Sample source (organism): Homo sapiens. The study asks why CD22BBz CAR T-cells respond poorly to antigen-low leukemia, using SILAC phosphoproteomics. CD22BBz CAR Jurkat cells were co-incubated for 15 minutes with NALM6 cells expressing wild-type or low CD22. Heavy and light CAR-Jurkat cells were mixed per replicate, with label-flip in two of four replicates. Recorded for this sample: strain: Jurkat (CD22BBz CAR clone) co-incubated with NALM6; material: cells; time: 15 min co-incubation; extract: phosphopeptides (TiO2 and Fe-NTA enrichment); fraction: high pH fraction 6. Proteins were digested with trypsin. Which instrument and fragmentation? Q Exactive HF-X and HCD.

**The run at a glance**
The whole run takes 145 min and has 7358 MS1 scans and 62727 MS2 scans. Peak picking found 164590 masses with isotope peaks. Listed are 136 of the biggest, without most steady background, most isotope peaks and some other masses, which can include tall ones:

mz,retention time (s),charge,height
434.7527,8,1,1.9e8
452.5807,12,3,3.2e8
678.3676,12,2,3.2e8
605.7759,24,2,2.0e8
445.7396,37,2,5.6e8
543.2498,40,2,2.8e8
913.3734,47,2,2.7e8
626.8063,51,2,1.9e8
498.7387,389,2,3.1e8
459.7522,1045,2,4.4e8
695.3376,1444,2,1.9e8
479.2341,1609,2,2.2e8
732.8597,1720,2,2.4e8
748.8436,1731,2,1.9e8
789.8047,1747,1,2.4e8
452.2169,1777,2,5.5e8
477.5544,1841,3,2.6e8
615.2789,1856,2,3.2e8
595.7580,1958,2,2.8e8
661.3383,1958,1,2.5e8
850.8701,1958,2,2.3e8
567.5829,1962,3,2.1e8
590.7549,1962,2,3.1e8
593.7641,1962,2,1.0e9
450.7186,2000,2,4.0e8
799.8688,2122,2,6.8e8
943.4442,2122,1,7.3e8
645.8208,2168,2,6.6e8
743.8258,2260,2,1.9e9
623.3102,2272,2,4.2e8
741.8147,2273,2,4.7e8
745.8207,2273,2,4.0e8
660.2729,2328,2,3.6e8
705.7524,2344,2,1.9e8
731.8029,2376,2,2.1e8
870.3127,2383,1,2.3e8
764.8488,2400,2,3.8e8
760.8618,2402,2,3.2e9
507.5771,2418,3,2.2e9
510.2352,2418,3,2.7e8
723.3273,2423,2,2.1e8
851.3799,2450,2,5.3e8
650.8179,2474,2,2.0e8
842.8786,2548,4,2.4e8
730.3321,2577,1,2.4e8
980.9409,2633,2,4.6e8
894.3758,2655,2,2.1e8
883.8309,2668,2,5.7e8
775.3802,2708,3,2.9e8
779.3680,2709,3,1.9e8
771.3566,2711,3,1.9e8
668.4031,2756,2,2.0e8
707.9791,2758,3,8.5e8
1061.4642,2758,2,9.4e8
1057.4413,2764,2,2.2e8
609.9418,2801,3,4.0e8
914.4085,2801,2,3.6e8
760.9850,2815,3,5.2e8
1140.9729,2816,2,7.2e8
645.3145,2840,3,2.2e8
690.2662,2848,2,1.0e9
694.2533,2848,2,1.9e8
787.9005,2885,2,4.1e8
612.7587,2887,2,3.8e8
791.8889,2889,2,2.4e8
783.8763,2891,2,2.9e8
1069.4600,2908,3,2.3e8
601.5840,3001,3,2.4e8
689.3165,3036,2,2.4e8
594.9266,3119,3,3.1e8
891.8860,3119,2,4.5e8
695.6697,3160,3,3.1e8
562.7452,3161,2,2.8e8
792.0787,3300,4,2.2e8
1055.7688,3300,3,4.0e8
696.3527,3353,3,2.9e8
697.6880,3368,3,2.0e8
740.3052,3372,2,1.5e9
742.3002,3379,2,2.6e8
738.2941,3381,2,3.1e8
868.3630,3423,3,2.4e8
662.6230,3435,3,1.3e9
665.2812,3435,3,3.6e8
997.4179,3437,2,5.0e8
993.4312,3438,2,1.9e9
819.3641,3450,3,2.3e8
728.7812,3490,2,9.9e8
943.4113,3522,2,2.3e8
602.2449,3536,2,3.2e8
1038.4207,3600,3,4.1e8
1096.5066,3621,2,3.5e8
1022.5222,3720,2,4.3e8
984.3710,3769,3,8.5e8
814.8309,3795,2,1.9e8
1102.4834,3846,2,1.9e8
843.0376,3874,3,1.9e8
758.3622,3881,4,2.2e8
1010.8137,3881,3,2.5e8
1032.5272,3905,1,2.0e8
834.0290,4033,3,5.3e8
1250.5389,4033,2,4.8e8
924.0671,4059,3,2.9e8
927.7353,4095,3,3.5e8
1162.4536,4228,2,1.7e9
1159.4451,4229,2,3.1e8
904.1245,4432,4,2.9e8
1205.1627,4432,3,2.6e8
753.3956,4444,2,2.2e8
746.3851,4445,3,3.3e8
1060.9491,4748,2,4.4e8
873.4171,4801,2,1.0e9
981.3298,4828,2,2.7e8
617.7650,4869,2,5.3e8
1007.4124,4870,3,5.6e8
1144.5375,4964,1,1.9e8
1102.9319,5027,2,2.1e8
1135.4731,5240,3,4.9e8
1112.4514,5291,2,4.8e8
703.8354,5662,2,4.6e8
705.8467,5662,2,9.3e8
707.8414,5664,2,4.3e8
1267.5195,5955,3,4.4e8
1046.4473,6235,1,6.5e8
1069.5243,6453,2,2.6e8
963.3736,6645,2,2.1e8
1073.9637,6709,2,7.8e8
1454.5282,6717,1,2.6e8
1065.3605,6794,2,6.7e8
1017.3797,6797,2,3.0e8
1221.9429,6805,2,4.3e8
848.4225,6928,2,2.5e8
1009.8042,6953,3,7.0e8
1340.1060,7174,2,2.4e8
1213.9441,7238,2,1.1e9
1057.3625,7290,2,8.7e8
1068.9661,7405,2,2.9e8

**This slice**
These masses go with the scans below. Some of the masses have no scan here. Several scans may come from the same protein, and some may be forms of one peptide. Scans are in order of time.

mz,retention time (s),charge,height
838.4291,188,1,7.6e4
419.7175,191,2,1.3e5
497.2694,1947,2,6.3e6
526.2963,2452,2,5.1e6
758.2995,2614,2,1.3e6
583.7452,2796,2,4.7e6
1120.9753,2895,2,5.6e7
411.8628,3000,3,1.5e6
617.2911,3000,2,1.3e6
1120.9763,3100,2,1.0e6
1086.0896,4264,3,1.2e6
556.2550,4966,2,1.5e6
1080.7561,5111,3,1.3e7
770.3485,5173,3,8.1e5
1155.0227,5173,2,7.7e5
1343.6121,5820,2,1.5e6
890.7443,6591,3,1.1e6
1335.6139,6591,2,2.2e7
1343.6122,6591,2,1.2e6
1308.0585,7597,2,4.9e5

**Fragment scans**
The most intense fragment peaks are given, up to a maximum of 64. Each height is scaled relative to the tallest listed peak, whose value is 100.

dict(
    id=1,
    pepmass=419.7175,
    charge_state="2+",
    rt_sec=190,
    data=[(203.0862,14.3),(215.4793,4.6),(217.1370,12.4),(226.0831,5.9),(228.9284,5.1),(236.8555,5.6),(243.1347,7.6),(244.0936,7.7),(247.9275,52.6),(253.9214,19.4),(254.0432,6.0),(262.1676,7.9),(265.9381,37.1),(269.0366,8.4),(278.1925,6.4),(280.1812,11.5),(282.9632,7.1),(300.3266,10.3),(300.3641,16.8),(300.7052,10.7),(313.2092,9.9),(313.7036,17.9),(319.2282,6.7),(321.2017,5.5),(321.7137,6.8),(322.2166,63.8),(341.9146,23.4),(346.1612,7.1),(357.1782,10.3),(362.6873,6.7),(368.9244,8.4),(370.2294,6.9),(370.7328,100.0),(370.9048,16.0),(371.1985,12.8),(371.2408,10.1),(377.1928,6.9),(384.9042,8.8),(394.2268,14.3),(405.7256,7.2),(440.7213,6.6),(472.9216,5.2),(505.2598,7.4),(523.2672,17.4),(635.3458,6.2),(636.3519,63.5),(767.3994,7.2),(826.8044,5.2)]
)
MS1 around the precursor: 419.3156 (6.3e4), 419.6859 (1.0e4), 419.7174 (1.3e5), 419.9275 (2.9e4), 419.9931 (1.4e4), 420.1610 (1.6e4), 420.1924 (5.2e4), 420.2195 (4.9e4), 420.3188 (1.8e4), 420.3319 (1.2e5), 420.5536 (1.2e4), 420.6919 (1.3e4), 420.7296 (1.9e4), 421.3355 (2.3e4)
Ranking:
1) AMLENEK[Label:2H(4)], very strong
Source protein: Moesin (MSN, P26038)
Annotation: b2 (203.09); y2-18 (262.17); y2 (280.18); int LEN (357.18); y3-17 (377.19); y3 (394.23); y4-18 (505.26); y4 (523.27); y5 (636.35); y6 (767.40)

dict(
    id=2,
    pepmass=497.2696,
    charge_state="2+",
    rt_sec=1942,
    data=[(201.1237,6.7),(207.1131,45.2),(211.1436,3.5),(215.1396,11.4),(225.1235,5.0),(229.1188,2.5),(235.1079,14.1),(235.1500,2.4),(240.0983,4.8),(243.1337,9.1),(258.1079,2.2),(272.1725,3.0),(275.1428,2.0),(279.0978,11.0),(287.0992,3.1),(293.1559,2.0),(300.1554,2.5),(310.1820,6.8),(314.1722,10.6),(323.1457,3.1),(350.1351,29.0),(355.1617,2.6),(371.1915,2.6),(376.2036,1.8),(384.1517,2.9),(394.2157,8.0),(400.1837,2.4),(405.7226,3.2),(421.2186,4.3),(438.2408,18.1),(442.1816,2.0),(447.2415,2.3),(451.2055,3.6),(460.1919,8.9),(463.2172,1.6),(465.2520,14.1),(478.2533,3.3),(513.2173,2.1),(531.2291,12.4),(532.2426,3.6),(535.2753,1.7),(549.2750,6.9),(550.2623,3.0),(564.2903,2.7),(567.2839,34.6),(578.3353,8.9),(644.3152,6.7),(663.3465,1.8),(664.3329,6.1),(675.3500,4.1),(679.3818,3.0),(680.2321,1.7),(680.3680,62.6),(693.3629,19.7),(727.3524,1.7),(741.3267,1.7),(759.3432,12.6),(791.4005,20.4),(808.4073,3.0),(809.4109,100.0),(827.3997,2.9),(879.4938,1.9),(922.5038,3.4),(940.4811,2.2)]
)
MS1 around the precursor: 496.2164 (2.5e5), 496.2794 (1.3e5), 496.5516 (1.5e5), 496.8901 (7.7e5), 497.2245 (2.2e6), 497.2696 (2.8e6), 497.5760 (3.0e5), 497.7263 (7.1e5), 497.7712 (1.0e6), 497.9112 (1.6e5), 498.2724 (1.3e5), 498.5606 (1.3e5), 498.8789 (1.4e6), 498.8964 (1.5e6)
Ranking:
1) ALELEQER[Label:13C(6)], very strong
Source protein: Moesin (MSN, P26038)
Annotation: int LE-28 (215.14); int LE-18 (225.12); int EQ-18 (240.10); int LE (243.13); int EQ (258.11); y4-18^2+ (275.14); y2-17 (293.16); y2 (310.18); b3 (314.17); int LEQ (371.19); y3-17 (421.22); y3 (438.24); y4-18 (549.28); y4-17 (550.26); y4 (567.28); y5-17 (663.35); y5 (680.37); y6-18 (791.40); y6 (809.41); y7 (922.50)

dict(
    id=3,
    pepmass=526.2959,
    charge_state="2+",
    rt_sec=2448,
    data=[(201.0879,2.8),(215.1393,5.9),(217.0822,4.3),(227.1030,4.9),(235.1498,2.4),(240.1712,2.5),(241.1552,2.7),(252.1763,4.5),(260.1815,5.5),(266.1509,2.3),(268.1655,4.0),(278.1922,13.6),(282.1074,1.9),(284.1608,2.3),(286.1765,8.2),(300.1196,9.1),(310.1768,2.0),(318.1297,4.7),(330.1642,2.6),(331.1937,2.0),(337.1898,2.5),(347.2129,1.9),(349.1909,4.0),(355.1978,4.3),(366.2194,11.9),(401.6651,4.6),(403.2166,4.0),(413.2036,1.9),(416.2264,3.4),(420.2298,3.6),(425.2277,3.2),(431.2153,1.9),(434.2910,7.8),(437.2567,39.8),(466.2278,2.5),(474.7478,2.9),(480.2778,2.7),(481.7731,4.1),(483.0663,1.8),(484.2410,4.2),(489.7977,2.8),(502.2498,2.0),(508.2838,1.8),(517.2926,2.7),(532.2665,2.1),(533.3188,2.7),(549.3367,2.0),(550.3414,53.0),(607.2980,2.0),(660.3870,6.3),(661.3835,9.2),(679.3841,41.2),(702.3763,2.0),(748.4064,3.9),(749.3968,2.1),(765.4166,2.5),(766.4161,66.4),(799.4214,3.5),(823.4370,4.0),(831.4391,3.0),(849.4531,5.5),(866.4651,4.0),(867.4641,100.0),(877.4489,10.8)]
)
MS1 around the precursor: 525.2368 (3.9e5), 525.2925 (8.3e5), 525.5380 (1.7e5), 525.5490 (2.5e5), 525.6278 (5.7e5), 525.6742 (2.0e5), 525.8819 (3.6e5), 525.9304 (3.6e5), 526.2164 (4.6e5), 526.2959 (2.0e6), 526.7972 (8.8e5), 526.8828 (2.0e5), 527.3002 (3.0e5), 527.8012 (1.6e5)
Ranking:
1) ALTSELANAR[Label:13C(6)], very strong
Source protein: Moesin (MSN, P26038)
Annotation: int LT (215.14); int SE (217.08); y2-17 (235.15); y2 (252.18); b3-18 (268.17); b3 (286.18); int TSE-18 (300.12); int TSE (318.13); int SEL (330.16); y6-18^2+ (331.19); y3-17 (349.19); b4-18 (355.20); y3 (366.22); y4-17 (420.23); y8-18^2+ (425.23); int LTSE (431.22); y4 (437.26); y9-18^2+ (481.77); b5-18 (484.24); b5 (502.25); prec-18^2+ (517.29); y5-17 (533.32); y5 (550.34); y6 (679.38); y7-18 (748.41); y7-17 (749.40); y7 (766.42); y8-18 (849.45); y8 (867.46)

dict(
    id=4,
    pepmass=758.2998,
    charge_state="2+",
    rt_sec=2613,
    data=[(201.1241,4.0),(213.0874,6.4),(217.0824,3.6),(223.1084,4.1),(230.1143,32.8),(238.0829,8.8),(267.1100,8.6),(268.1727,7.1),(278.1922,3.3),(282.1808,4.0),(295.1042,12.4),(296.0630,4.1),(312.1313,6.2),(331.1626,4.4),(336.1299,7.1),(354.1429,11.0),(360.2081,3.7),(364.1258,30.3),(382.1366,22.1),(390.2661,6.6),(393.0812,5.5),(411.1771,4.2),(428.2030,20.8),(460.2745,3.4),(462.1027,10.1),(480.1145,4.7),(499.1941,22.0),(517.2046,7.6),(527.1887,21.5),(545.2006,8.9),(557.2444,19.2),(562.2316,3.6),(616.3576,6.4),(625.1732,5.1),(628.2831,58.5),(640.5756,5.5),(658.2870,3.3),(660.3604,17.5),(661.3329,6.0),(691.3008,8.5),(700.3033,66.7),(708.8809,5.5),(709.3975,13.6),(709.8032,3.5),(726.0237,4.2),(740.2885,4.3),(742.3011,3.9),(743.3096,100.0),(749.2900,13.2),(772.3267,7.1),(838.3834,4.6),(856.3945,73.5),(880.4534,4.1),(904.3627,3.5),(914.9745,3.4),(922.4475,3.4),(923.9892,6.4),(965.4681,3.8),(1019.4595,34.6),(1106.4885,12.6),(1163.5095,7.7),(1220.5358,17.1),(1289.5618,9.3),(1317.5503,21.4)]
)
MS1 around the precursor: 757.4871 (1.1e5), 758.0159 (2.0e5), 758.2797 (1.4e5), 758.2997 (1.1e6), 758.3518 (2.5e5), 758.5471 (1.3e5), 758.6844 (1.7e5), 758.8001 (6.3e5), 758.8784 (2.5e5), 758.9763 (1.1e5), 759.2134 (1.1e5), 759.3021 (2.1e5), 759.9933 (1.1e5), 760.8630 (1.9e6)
Ranking:
1) QS[Phospho]GGSYLDAEC[Carbamidomethyl]SR[Label:13C(6)], very strong
Source protein: U11/U12 small nuclear ribonucleoprotein 48 kDa protein (SNRNP48, Q6IEG0)
Annotation: y2 (268.17); b2 (296.06); b4-98 (312.13); b4-17 (393.08); y3-17 (411.18); y3 (428.20); b5-17 (480.11); y4 (557.24); b6-98 (562.23); y5 (628.28); y6 (743.31); prec-18^2+ (749.29); y7-18 (838.38); y7 (856.39); y8 (1019.46); y9 (1106.49); y10 (1163.51); y11 (1220.54); y12-98 (1289.56)

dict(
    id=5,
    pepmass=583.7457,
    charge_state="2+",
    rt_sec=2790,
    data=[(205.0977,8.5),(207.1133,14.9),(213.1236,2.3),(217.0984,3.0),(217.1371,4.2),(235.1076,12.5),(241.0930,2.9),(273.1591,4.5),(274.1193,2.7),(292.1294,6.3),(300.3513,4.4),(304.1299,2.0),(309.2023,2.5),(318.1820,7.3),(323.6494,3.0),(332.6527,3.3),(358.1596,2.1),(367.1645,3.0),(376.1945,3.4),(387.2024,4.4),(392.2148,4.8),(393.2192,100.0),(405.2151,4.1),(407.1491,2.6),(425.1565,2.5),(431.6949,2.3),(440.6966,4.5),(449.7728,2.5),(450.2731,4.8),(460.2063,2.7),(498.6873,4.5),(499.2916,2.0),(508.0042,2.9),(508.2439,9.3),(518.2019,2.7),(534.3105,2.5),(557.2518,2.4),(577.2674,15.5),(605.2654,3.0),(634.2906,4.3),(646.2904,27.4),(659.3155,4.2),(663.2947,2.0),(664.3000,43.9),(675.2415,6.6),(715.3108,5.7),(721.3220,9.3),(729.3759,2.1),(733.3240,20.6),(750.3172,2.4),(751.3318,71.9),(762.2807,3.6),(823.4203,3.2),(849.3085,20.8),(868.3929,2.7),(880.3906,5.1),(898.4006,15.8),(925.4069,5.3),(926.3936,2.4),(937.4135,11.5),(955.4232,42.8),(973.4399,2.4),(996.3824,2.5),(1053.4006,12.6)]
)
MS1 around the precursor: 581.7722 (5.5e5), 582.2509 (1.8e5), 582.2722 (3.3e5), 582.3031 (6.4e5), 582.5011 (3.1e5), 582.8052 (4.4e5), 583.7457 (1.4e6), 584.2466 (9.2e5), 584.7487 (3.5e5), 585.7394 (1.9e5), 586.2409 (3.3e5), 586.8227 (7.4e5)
Ranking:
1) LGFSSS[Phospho]DPDR[Label:13C(6)], very strong
Source protein: DDB1- and CUL4-associated factor 1 (DCAF1, Q9Y4B6)
Annotation: int GF (205.10); int FS-28 (207.11); int FS-18 (217.10); int FS (235.11); int GFS-18 (274.12); int GFS (292.13); b3 (318.18); y6-98^2+ (332.65); y3-17 (376.19); b4-18 (387.20); y3 (393.22); b4 (405.22); y7^2+ (425.16); y8^2+ (498.69); y4 (508.24); y9-18^2+ (518.20); y5-98 (577.27); y6-98 (664.30); y5 (675.24); y7-98 (751.33); y6 (762.28); y7 (849.31); y8-98 (898.40); y9-98 (955.42); y8 (996.38); y9 (1053.40)

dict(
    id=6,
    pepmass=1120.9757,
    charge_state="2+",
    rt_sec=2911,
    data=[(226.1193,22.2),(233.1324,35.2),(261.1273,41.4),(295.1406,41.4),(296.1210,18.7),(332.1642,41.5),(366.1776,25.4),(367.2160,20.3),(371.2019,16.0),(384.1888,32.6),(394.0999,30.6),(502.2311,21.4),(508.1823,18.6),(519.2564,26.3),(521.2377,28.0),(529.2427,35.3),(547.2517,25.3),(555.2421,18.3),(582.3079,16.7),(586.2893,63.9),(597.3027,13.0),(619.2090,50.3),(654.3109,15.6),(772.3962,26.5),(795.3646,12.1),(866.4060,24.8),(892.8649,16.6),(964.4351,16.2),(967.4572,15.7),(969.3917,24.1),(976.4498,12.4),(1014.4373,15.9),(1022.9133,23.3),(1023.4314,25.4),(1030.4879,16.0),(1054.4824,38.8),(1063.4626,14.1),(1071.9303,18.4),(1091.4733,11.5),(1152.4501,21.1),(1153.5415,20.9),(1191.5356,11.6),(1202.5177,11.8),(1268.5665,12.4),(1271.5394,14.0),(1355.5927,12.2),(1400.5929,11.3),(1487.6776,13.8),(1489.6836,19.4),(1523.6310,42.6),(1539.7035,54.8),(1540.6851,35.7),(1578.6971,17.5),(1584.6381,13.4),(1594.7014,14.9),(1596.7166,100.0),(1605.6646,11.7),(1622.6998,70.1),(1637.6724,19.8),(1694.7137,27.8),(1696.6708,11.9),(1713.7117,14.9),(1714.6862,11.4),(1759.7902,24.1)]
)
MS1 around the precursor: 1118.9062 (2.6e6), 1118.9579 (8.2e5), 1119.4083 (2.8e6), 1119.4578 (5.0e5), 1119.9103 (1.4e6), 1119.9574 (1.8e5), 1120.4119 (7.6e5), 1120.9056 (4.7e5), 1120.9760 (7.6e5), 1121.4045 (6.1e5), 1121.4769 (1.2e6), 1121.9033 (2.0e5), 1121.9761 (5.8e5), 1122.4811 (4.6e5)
Ranking:
1) TGGPAYGPSSDVSTAS[Phospho]ETESEK[Label:2H(4)], strong
Source protein: RNA-binding protein FXR2 (FXR2, P51116)
Annotation: int GPA (226.12); b4-18 (295.14); b5-18 (366.18); y3 (367.22); b5 (384.19); a6 (519.26); b6-18 (529.24); b6 (547.25); y5 (597.30); y7-98 (795.36); y8-98 (866.41); y19-98^2+ (964.44); y9-98 (967.46); y10-98 (1054.48); y10 (1152.45); y11-98 (1153.54); y15-98 (1539.70); y16-98 (1596.72); y15 (1637.67); y17-98 (1759.79)

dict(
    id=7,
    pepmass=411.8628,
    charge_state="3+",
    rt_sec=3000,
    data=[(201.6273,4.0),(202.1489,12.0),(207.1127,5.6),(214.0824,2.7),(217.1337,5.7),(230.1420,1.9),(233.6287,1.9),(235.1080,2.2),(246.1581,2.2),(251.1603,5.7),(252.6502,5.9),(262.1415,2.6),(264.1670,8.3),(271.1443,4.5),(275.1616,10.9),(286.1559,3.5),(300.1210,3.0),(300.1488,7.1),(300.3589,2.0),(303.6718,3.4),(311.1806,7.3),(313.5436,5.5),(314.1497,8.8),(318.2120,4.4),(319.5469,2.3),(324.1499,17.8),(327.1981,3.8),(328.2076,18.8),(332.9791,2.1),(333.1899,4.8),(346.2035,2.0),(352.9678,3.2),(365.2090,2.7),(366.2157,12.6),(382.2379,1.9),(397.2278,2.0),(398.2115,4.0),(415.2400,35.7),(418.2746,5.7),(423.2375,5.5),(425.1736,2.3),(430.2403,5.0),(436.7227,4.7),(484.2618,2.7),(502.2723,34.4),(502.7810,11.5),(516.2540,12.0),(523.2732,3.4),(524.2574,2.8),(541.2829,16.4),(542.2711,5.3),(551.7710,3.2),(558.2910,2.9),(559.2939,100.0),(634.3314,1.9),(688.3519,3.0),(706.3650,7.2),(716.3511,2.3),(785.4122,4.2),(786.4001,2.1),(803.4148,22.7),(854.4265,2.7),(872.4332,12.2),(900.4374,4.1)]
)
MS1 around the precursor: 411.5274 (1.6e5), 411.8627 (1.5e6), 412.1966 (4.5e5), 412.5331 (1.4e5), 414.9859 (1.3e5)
Ranking:
1) MK[Label:2H(4)]S[Phospho]PFGSSFR[Label:13C(6)], very strong
Source protein: DDB1- and CUL4-associated factor 1 (DCAF1, Q9Y4B6)
Annotation: int SF-28 (207.11); int SF (235.11); b2-18 (246.16); b2 (264.17); y5-18^2+ (271.14); y2-17 (311.18); y2 (328.21); b3-98 (333.19); y3-18 (397.23); y3-17 (398.21); y3 (415.24); b4-98 (430.24); y8-98^2+ (436.72); y4-18 (484.26); y4 (502.27); y9-98^2+ (502.78); y5-18 (541.28); y5-17 (542.27); y9^2+ (551.77); y5 (559.29); b6-98 (634.33); y6-18 (688.35); y6 (706.37); y7-18 (785.41); y7 (803.41); y8-98 (872.43)

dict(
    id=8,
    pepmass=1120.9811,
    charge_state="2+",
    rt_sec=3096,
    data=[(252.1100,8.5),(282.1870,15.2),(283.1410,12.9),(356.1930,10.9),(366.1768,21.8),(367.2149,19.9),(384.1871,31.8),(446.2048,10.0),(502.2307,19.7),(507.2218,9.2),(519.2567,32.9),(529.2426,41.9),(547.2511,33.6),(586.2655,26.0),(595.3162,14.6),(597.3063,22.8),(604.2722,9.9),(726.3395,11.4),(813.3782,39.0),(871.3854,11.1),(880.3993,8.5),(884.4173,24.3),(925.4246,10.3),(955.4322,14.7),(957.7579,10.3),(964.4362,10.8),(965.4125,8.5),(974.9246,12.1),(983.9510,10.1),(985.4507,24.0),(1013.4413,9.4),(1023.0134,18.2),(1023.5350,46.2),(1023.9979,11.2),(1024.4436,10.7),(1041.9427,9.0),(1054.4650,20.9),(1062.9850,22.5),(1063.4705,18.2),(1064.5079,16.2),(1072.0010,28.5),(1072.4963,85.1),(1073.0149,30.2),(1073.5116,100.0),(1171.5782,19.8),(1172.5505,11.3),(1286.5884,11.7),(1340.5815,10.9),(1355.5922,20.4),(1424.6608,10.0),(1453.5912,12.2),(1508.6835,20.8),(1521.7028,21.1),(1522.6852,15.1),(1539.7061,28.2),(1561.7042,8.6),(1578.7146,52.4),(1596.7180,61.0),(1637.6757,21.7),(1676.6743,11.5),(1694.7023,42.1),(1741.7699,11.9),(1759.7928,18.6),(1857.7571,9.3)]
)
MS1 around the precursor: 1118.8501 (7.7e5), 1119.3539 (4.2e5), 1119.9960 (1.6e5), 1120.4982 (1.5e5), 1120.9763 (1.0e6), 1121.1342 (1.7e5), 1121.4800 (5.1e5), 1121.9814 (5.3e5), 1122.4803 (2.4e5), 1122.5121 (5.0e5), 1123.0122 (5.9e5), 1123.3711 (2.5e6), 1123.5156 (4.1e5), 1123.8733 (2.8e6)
The same precursor as scan 6, but 3 min later. A modification may sit on another residue here, which would move the fragments between the two sites. Recurring here: scan 6's b5, b6, y3, y5 and y15.
Ranking:
1) TGGPAYGPSS[Phospho]DVSTASETESEK[Label:2H(4)], strong
2) TGGPAYGPS[Phospho]SDVSTASETESEK[Label:2H(4)], very weak
Localization is not certain.
Source protein: RNA-binding protein FXR2 (FXR2, P51116)
Annotation (top candidate): int GGPA (283.14); a5 (356.19); b5-18 (366.18); y3 (367.21); b5 (384.19); a6 (519.26); b6-18 (529.24); b6 (547.25); b7-18 (586.27); y5 (597.31); b7 (604.27); y6 (726.34); y7 (813.38); y17-98^2+ (880.40); y8 (884.42); y19-98^2+ (964.44); y9 (985.45); y19^2+ (1013.44); y20^2+ (1041.94); prec-98^2+ (1072.00); y10 (1072.50); y11 (1171.58); y12 (1286.59); y13-98 (1355.59); y13 (1453.59); y15-98 (1539.71); y16-98 (1596.72); y15 (1637.68); y16-18 (1676.67); y16 (1694.70); y17-98 (1759.79); y17 (1857.76)

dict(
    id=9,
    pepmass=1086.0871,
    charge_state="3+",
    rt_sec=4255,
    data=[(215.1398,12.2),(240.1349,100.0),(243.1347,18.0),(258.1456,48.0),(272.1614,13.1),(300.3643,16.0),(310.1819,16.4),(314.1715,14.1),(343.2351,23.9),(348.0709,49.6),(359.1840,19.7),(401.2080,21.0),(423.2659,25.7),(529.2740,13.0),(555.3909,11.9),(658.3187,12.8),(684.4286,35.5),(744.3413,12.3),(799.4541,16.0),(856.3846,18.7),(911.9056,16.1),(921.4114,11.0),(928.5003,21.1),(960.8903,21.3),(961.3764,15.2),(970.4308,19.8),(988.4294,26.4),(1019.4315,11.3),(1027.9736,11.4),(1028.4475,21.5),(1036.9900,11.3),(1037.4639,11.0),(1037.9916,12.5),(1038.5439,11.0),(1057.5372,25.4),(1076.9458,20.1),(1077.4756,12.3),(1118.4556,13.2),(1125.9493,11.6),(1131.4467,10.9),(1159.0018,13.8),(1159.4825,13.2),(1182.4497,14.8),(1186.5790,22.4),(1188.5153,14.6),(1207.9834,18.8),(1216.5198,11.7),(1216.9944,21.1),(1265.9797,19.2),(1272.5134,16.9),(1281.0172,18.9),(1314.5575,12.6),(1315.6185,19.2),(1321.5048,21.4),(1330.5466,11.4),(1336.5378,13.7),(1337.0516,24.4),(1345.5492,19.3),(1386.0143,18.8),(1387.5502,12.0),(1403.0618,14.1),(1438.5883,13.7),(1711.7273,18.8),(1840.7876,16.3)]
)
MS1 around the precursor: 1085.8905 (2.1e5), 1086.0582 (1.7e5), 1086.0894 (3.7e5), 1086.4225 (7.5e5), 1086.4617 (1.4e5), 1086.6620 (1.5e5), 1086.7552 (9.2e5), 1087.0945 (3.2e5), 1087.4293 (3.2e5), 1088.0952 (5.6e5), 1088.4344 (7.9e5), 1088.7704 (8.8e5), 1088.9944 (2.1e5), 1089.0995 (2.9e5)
Ranking:
1) VSALEEDM[Oxidation]DDVES[Phospho]S[Phospho]EEEEEEDEK[Label:2H(4)]LER[Label:13C(6)], very strong
Source protein: Pre-mRNA-splicing factor 38A (PRPF38A, Q8NAV1)
Annotation: b3-18 (240.13); b3 (258.15); int SAL (272.16); y2 (310.18); int ALE (314.17); y3 (423.27); y8^2+ (529.27); y4 (555.39); y10^2+ (658.32); y5 (684.43); b7 (744.34); y6 (799.45); y7 (928.50); y16-98^2+ (1019.43); y8 (1057.54); y17-98^2+ (1076.95); y9 (1186.58); y19-98^2+ (1207.98); y10 (1315.62)

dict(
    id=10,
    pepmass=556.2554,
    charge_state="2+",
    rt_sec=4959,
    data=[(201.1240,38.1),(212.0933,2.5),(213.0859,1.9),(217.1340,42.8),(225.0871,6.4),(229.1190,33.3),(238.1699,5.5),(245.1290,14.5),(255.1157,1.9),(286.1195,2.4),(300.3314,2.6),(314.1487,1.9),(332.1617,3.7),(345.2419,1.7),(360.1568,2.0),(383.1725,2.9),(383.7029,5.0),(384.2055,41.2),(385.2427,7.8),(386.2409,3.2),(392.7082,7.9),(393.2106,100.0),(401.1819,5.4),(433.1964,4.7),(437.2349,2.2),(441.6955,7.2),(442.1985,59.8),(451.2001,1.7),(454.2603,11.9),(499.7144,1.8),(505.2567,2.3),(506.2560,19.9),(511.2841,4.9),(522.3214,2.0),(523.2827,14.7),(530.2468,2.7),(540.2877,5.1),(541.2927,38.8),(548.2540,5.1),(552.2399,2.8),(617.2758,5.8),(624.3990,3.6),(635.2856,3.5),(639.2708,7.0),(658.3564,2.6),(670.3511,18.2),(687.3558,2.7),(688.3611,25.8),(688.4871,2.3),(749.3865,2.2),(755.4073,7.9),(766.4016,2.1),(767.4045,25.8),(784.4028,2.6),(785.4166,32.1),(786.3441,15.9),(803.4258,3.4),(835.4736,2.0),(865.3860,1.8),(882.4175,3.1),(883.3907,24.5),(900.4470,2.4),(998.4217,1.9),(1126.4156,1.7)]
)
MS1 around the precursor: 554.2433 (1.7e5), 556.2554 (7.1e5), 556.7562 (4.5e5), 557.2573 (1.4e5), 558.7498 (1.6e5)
Ranking:
1) LDPFSS[Phospho]FSK[Label:2H(4)], very strong
Source protein: Protein CASP (CUX1, Q13948)
Annotation: a2 (201.12); int DP (213.09); int PF-28 (217.13); b2 (229.12); y2 (238.17); int PF (245.13); int PFS-18 (314.15); int PFS (332.16); int DPF (360.16); y3 (385.24); y7-98^2+ (393.21); y7-18^2+ (433.20); y7^2+ (442.20); y4-98 (454.26); y8^2+ (499.71); y5-98 (541.29); y4 (552.24); y5 (639.27); y6-98 (688.36); y7-98 (785.42); y6 (786.34); y7-18 (865.39); y7 (883.39); y8-98 (900.45); y8 (998.42)

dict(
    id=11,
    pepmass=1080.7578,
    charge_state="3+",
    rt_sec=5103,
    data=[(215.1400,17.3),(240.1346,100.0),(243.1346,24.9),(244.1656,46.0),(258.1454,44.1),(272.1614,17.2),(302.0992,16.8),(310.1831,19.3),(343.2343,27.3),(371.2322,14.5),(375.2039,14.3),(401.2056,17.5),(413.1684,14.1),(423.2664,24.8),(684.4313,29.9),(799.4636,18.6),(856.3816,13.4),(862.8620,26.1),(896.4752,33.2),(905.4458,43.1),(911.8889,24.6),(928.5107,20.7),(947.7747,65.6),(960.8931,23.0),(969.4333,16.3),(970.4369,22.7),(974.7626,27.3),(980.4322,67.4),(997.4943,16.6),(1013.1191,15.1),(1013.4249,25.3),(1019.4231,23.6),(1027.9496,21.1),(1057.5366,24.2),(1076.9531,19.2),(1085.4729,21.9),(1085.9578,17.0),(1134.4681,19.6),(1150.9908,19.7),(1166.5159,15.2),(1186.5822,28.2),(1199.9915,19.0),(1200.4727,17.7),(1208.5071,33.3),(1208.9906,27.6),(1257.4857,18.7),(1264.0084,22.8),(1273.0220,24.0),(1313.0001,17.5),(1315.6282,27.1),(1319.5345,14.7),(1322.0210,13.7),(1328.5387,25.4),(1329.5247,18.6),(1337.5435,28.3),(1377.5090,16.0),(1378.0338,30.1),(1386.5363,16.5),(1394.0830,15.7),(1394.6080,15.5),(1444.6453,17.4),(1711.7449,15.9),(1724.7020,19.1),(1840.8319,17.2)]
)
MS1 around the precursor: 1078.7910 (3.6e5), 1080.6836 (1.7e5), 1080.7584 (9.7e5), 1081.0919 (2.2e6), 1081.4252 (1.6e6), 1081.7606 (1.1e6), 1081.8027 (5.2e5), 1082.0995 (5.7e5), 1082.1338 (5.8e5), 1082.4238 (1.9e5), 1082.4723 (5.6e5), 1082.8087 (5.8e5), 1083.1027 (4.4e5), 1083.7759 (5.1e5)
Compared with scan 9, this peptide measures about 15.99 Da lighter. Shared peaks include that scan's y2, y3, y5, y6, y7, y8, y9 and y10.
Ranking:
1) VSALEEDMDDVES[Phospho]S[Phospho]EEEEEEDEK[Label:2H(4)]LER[Label:13C(6)], very strong
Source protein: Pre-mRNA-splicing factor 38A (PRPF38A, Q8NAV1)
Annotation: b3-18 (240.13); b3 (258.15); int SAL (272.16); y2 (310.18); a4 (343.23); b4 (371.23); int SALE (401.21); y3 (423.27); y5 (684.43); y6 (799.46); y7 (928.51); y16-98^2+ (1019.42); y8 (1057.54); y17-98^2+ (1076.95); y18-98^2+ (1134.47); y9 (1186.58); y19-98^2+ (1199.99); y20-98^2+ (1257.49); y10 (1315.63); y21-98^2+ (1322.02); y22-98^2+ (1386.54); y11 (1444.65)

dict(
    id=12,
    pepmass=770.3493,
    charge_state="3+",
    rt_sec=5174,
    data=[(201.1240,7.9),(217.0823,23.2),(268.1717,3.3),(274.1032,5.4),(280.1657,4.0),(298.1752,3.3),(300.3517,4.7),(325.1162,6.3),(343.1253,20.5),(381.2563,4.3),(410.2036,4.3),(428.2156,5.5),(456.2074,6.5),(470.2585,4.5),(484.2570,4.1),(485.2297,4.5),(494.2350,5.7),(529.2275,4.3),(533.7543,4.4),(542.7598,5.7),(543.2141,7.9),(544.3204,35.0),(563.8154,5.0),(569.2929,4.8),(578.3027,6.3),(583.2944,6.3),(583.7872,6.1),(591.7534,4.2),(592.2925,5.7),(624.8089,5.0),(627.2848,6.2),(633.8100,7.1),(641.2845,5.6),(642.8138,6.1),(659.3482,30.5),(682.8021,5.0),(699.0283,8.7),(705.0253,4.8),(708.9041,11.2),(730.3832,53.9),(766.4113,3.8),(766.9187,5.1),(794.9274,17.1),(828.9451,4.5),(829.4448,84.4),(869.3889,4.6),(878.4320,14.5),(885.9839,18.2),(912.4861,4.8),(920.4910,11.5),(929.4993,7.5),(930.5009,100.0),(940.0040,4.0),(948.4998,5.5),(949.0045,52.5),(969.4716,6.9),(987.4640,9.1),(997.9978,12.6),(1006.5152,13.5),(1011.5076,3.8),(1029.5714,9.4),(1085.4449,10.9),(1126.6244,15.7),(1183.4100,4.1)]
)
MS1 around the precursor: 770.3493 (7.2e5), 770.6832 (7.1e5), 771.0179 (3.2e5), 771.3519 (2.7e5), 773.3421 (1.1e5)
Ranking:
1) TDGS[Phospho]IS[Phospho]GDR[Label:13C(6)]QPVTVADYISR[Label:13C(6)], very strong
Source protein: RNA-binding protein FXR2 (FXR2, P51116)
Annotation: int VT (201.12); b2 (217.08); y2 (268.17); b3 (274.10); int PVT-18 (280.17); int PVT (298.18); b4-98 (343.13); y3 (381.26); b5-98 (456.21); y4 (544.32); y10^2+ (563.82); b11-98^2+ (591.75); b12-98^2+ (641.28); y5 (659.35); y12^2+ (708.90); y6 (730.38); y13^2+ (766.41); y13^2+ iso1 (766.92); y14^2+ (794.93); y7 (829.44); y15^2+ (878.43); y16-98^2+ (885.98); y8-18 (912.49); y8 (930.50); y17-98^2+ (969.47); y18-98^2+ (998.00); y9 (1029.57); b10-98 (1085.44); y10 (1126.62); b10 (1183.41)

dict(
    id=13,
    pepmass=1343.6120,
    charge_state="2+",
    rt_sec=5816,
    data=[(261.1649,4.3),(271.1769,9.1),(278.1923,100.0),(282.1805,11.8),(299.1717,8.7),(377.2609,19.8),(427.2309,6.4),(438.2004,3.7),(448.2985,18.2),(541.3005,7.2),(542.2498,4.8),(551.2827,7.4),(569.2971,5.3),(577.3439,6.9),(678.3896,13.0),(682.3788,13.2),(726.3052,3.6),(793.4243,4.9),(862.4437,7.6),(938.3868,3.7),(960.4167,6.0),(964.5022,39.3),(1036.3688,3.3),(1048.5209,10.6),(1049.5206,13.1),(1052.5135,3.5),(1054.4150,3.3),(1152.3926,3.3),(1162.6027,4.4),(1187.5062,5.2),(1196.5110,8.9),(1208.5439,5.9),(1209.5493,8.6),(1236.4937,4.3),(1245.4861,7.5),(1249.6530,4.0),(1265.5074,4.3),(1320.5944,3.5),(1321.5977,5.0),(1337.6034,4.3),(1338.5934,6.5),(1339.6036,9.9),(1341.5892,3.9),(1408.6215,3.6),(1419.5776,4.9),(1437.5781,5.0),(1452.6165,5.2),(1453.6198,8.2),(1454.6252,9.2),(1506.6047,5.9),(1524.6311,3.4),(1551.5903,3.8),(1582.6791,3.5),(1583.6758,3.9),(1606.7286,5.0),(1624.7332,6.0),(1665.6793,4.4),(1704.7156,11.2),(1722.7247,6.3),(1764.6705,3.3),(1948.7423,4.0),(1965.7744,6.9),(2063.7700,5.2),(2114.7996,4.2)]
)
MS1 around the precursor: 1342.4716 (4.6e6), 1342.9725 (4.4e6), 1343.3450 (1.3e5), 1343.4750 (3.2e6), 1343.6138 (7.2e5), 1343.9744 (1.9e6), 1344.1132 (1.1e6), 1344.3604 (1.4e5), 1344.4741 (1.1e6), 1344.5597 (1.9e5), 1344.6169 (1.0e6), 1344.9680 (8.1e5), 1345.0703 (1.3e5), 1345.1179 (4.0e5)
Ranking:
1) S[Phospho]NSSGNLHM[Oxidation]AGLTASPTPPSSSIITY, very weak
2) SNSS[Phospho]GNLHM[Oxidation]AGLTASPTPPSSSIITY, very weak
3) SNS[Phospho]SGNLHM[Oxidation]AGLTASPTPPSSSIITY, very weak
Localization is not certain.
Source protein: Serine/threonine-protein kinase tousled-like 1 (TLK1, Q9UKI8), if the peptide is right
Annotation (top candidate): y9 (964.50); b11 (1152.39); y11 (1162.60); y12 (1249.65); b12 (1265.51); b14-98 (1339.60); b14-18 (1419.58); b14 (1437.58); b15-18 (1506.60); b15 (1524.63); b17-98 (1624.73); b17-18 (1704.72); b17 (1722.72)

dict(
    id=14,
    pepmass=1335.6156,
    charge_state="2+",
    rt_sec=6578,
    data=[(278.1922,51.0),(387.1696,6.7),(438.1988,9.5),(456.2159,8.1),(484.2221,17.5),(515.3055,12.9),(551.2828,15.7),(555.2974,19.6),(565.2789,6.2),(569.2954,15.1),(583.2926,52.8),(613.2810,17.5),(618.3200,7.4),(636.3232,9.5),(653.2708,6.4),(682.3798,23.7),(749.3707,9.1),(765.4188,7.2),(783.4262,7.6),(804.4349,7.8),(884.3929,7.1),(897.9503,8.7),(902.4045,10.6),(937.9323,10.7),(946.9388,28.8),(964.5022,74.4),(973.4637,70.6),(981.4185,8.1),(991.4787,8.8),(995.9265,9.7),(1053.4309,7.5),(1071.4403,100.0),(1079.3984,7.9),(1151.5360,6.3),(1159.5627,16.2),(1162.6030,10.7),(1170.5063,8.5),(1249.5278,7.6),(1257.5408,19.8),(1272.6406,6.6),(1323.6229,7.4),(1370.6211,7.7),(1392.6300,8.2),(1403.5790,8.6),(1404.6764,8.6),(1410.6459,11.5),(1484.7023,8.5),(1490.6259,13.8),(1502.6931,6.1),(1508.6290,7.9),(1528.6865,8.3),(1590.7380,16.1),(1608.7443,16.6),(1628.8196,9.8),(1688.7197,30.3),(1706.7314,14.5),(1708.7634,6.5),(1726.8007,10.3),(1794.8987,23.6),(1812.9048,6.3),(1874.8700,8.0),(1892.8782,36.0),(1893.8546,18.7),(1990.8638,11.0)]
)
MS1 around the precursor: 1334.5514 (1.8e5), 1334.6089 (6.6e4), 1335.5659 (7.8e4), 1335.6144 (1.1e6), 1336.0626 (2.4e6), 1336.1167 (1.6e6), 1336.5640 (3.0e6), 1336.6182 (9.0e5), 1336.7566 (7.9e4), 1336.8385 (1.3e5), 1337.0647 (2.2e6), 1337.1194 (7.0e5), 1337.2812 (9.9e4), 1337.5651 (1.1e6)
Ranking:
1) S[Phospho]NSSGNLHMAGLTASPTPPSSSIITY, weak
2) SNSS[Phospho]GNLHMAGLTASPTPPSSSIITY, very weak
3) SNS[Phospho]SGNLHMAGLTASPTPPSSSIITY, very weak
Localization is not certain.
Source protein: Serine/threonine-protein kinase tousled-like 1 (TLK1, Q9UKI8), if the peptide is right
Annotation (top candidate): int PPSSSI (569.30); b18^2+ (902.40); y9 (964.50); b10-98 (981.42); b10 (1079.40); b12-98 (1151.54); y11 (1162.60); b12 (1249.53); b14-98 (1323.62); b14-18 (1403.58); b15-98 (1410.65); b15-18 (1490.63); b15 (1508.63); b17-98 (1608.74); b17-18 (1688.72); b17 (1706.73)

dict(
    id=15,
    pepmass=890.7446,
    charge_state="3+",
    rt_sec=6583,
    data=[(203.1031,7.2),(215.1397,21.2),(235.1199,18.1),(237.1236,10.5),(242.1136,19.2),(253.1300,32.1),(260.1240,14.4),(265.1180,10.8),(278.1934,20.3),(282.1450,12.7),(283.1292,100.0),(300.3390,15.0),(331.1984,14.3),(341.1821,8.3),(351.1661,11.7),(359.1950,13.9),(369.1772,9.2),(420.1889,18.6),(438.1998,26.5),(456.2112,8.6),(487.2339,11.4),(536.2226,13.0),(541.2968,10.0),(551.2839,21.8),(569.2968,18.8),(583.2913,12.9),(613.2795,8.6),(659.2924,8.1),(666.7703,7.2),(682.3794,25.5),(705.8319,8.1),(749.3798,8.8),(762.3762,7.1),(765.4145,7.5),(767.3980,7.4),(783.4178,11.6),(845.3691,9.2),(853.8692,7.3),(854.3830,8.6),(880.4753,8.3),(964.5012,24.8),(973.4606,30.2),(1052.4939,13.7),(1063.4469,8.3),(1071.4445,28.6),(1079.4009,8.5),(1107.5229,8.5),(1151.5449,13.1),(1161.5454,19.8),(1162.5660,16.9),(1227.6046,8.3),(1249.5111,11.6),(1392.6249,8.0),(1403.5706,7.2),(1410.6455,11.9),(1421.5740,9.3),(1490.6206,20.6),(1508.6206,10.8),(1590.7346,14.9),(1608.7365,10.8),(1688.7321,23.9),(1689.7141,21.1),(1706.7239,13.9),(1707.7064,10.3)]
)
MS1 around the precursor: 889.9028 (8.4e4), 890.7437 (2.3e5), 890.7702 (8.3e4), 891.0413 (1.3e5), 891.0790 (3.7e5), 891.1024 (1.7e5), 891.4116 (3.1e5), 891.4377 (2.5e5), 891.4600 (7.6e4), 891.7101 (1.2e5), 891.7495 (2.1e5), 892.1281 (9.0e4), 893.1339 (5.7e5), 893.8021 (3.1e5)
Ranking:
1) S[Phospho]NSSGNLHMAGLTASPTPPSSSIITY, very weak
2) SNSS[Phospho]GNLHMAGLTASPTPPSSSIITY, very weak
3) SNS[Phospho]SGNLHMAGLTASPTPPSSSIITY, very weak
Localization is not certain.
Source protein: Serine/threonine-protein kinase tousled-like 1 (TLK1, Q9UKI8), if the peptide is right
Annotation (top candidate): int TAS-18 (242.11); int TAS (260.12); y2-18 (265.12); int PPS (282.15); y2 (283.13); int PPSS (369.18); int PPSSS (456.21); int PPSSSI (569.30); b13-18^2+ (666.77); b15-98^2+ (705.83); b17^2+ (853.87); y9 (964.50); b10 (1079.40); b12 (1249.51); b14-18 (1403.57); b15-98 (1410.65); b15-18 (1490.62); b15 (1508.62); b17-98 (1608.74); b17-17 (1689.71); b17 (1706.72)

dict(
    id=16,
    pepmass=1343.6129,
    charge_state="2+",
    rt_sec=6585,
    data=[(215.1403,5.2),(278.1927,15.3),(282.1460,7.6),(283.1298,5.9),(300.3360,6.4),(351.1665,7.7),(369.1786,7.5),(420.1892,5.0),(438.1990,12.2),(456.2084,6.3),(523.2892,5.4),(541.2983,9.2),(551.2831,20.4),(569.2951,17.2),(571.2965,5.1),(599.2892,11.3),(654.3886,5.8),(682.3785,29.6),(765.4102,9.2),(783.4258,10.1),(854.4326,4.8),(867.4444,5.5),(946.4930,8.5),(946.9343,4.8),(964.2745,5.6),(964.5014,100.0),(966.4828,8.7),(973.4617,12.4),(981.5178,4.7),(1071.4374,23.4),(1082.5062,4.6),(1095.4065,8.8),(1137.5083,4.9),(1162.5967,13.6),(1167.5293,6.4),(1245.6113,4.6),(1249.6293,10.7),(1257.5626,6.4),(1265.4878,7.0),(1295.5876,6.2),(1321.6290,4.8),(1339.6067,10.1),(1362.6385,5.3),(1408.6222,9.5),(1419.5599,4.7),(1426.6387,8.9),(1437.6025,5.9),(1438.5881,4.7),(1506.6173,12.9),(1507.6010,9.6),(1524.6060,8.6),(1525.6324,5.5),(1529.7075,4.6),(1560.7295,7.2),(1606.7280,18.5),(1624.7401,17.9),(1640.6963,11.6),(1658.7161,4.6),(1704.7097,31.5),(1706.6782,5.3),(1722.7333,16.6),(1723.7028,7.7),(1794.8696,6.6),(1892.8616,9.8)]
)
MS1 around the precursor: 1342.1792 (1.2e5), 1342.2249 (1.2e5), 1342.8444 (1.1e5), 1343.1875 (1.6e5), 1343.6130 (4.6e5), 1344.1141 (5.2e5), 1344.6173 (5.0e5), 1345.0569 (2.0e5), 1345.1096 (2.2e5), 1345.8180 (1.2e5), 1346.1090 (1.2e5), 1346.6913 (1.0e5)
Ranking:
1) SNSS[Phospho]GNLHM[Oxidation]AGLTASPTPPSSSIITY, very weak
2) S[Phospho]NSSGNLHM[Oxidation]AGLTASPTPPSSSIITY, very weak
3) SNS[Phospho]SGNLHM[Oxidation]AGLTASPTPPSSSIITY, very weak
Localization is not certain.
Source protein: Serine/threonine-protein kinase tousled-like 1 (TLK1, Q9UKI8)
Annotation (top candidate): int LT (215.14); int PPS (282.15); y2 (283.13); int PPSS (369.18); int PPSSS (456.21); int PPSSSI (569.30); y8 (867.44); y9-18 (946.49); y9 (964.50); b10 (1095.41); b23-17^2+ (1137.51); y11 (1162.60); b12-98 (1167.53); y12 (1249.63); b12 (1265.49); b14-98 (1339.61); b14-18 (1419.56); b15-98 (1426.64); b14 (1437.60); b15-18 (1506.62); b15-17 (1507.60); b15 (1524.61); b17-98 (1624.74); b17-64 (1658.72); b17-18 (1704.71); b17 (1722.73)

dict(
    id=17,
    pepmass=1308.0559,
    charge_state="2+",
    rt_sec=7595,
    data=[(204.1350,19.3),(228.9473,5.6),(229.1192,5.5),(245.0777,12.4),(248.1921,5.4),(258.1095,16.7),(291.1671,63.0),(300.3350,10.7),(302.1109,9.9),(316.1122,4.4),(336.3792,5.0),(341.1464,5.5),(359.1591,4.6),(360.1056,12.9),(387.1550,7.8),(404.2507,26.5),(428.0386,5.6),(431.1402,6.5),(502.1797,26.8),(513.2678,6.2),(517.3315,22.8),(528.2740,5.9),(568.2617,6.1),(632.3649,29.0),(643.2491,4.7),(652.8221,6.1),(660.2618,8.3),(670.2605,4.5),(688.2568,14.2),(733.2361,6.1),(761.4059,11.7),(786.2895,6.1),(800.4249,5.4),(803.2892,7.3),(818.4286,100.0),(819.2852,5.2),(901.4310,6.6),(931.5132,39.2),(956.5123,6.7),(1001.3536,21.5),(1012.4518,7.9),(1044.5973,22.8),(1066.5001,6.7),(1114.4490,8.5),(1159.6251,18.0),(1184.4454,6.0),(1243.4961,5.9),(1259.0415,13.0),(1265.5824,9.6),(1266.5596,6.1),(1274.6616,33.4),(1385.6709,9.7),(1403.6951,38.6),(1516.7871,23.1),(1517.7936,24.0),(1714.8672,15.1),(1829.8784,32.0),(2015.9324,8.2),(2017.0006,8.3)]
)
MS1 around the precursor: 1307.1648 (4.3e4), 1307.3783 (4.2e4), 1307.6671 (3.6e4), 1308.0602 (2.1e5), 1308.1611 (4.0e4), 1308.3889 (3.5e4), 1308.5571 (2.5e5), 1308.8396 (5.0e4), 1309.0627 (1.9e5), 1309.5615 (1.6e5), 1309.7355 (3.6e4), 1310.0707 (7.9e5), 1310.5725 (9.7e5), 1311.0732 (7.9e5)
Ranking:
1) AADEDWDS[Phospho]ELEDDLLGEDLLSGK, very strong
Source protein: RNA-binding protein 33 (RBM33, Q96EV2)
Annotation: y2 (204.14); int DL (229.12); int DE (245.08); b3 (258.11); y3 (291.17); int ADE (316.11); a4 (359.16); int DED (360.11); b4 (387.16); y4 (404.25); int ADED (431.14); b5 (502.18); y5 (517.33); y6 (632.36); a6 (660.26); b6 (688.26); y7 (761.41); y8-18 (800.42); b7 (803.29); y8 (818.43); y9 (931.51); b9-98 (1001.35); y10 (1044.60); y11 (1159.63); y12 (1274.66); y13 (1403.70); y14 (1516.79); y14 iso1 (1517.79); y17-98 (1829.88)

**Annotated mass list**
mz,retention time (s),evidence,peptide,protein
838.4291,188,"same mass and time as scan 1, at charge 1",AMLENEK[Label:2H(4)],MSN
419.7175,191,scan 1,AMLENEK[Label:2H(4)],MSN
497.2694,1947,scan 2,ALELEQER[Label:13C(6)],MSN
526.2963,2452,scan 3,ALTSELANAR[Label:13C(6)],MSN
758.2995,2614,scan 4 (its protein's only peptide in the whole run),QS[Phospho]GGSYLDAEC[Carbamidomethyl]SR[Label:13C(6)],SNRNP48 (rests on one peptide)
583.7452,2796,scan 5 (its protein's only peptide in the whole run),LGFSSS[Phospho]DPDR[Label:13C(6)],DCAF1 (rests on one peptide)
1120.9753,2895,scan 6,TGGPAYGPSSDVSTAS[Phospho]ETESEK[Label:2H(4)],FXR2
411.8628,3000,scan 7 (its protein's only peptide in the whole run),MK[Label:2H(4)]S[Phospho]PFGSSFR[Label:13C(6)],DCAF1 (rests on one peptide)
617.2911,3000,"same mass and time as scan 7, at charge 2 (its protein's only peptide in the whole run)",MK[Label:2H(4)]S[Phospho]PFGSSFR[Label:13C(6)],DCAF1 (rests on one peptide)
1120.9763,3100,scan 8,TGGPAYGPSS[Phospho]DVSTASETESEK[Label:2H(4)] (site uncertain),FXR2
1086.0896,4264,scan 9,VSALEEDM[Oxidation]DDVES[Phospho]S[Phospho]EEEEEEDEK[Label:2H(4)]LER[Label:13C(6)],PRPF38A
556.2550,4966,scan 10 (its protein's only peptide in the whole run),LDPFSS[Phospho]FSK[Label:2H(4)],CUX1 (rests on one peptide)
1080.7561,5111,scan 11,VSALEEDMDDVES[Phospho]S[Phospho]EEEEEEDEK[Label:2H(4)]LER[Label:13C(6)],PRPF38A
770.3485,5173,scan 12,TDGS[Phospho]IS[Phospho]GDR[Label:13C(6)]QPVTVADYISR[Label:13C(6)],FXR2
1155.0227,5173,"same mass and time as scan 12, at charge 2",TDGS[Phospho]IS[Phospho]GDR[Label:13C(6)]QPVTVADYISR[Label:13C(6)],FXR2
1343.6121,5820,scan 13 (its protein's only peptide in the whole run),S[Phospho]NSSGNLHM[Oxidation]AGLTASPTPPSSSIITY (only a guess),"TLK1, if the peptide is right (rests on one peptide)"
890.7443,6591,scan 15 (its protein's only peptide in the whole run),S[Phospho]NSSGNLHMAGLTASPTPPSSSIITY (only a guess),"TLK1, if the peptide is right (rests on one peptide)"
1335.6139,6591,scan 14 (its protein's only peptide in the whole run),S[Phospho]NSSGNLHMAGLTASPTPPSSSIITY (only a guess),"TLK1, if the peptide is right (rests on one peptide)"
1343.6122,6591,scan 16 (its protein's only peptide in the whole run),SNSS[Phospho]GNLHM[Oxidation]AGLTASPTPPSSSIITY (site uncertain),TLK1 (rests on one peptide)
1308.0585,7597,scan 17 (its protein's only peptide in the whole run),AADEDWDS[Phospho]ELEDDLLGEDLLSGK,RBM33 (rests on one peptide)

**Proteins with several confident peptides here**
- Scans 1, 2 and 3: 3 peptides of Moesin (MSN, P26038). These scans cover residues 321-327, 372-379 and 524-533 of its 577 residues.
- Scans 5 and 7: 2 peptides of DDB1- and CUL4-associated factor 1 (DCAF1, Q9Y4B6). These scans cover residues 285-294 and 1326-1335 of its 1507 residues.
- Scans 6, 8 and 12: 2 peptides of RNA-binding protein FXR2 (FXR2, P51116). These scans cover residues 438-459 and 598-617 of its 673 residues.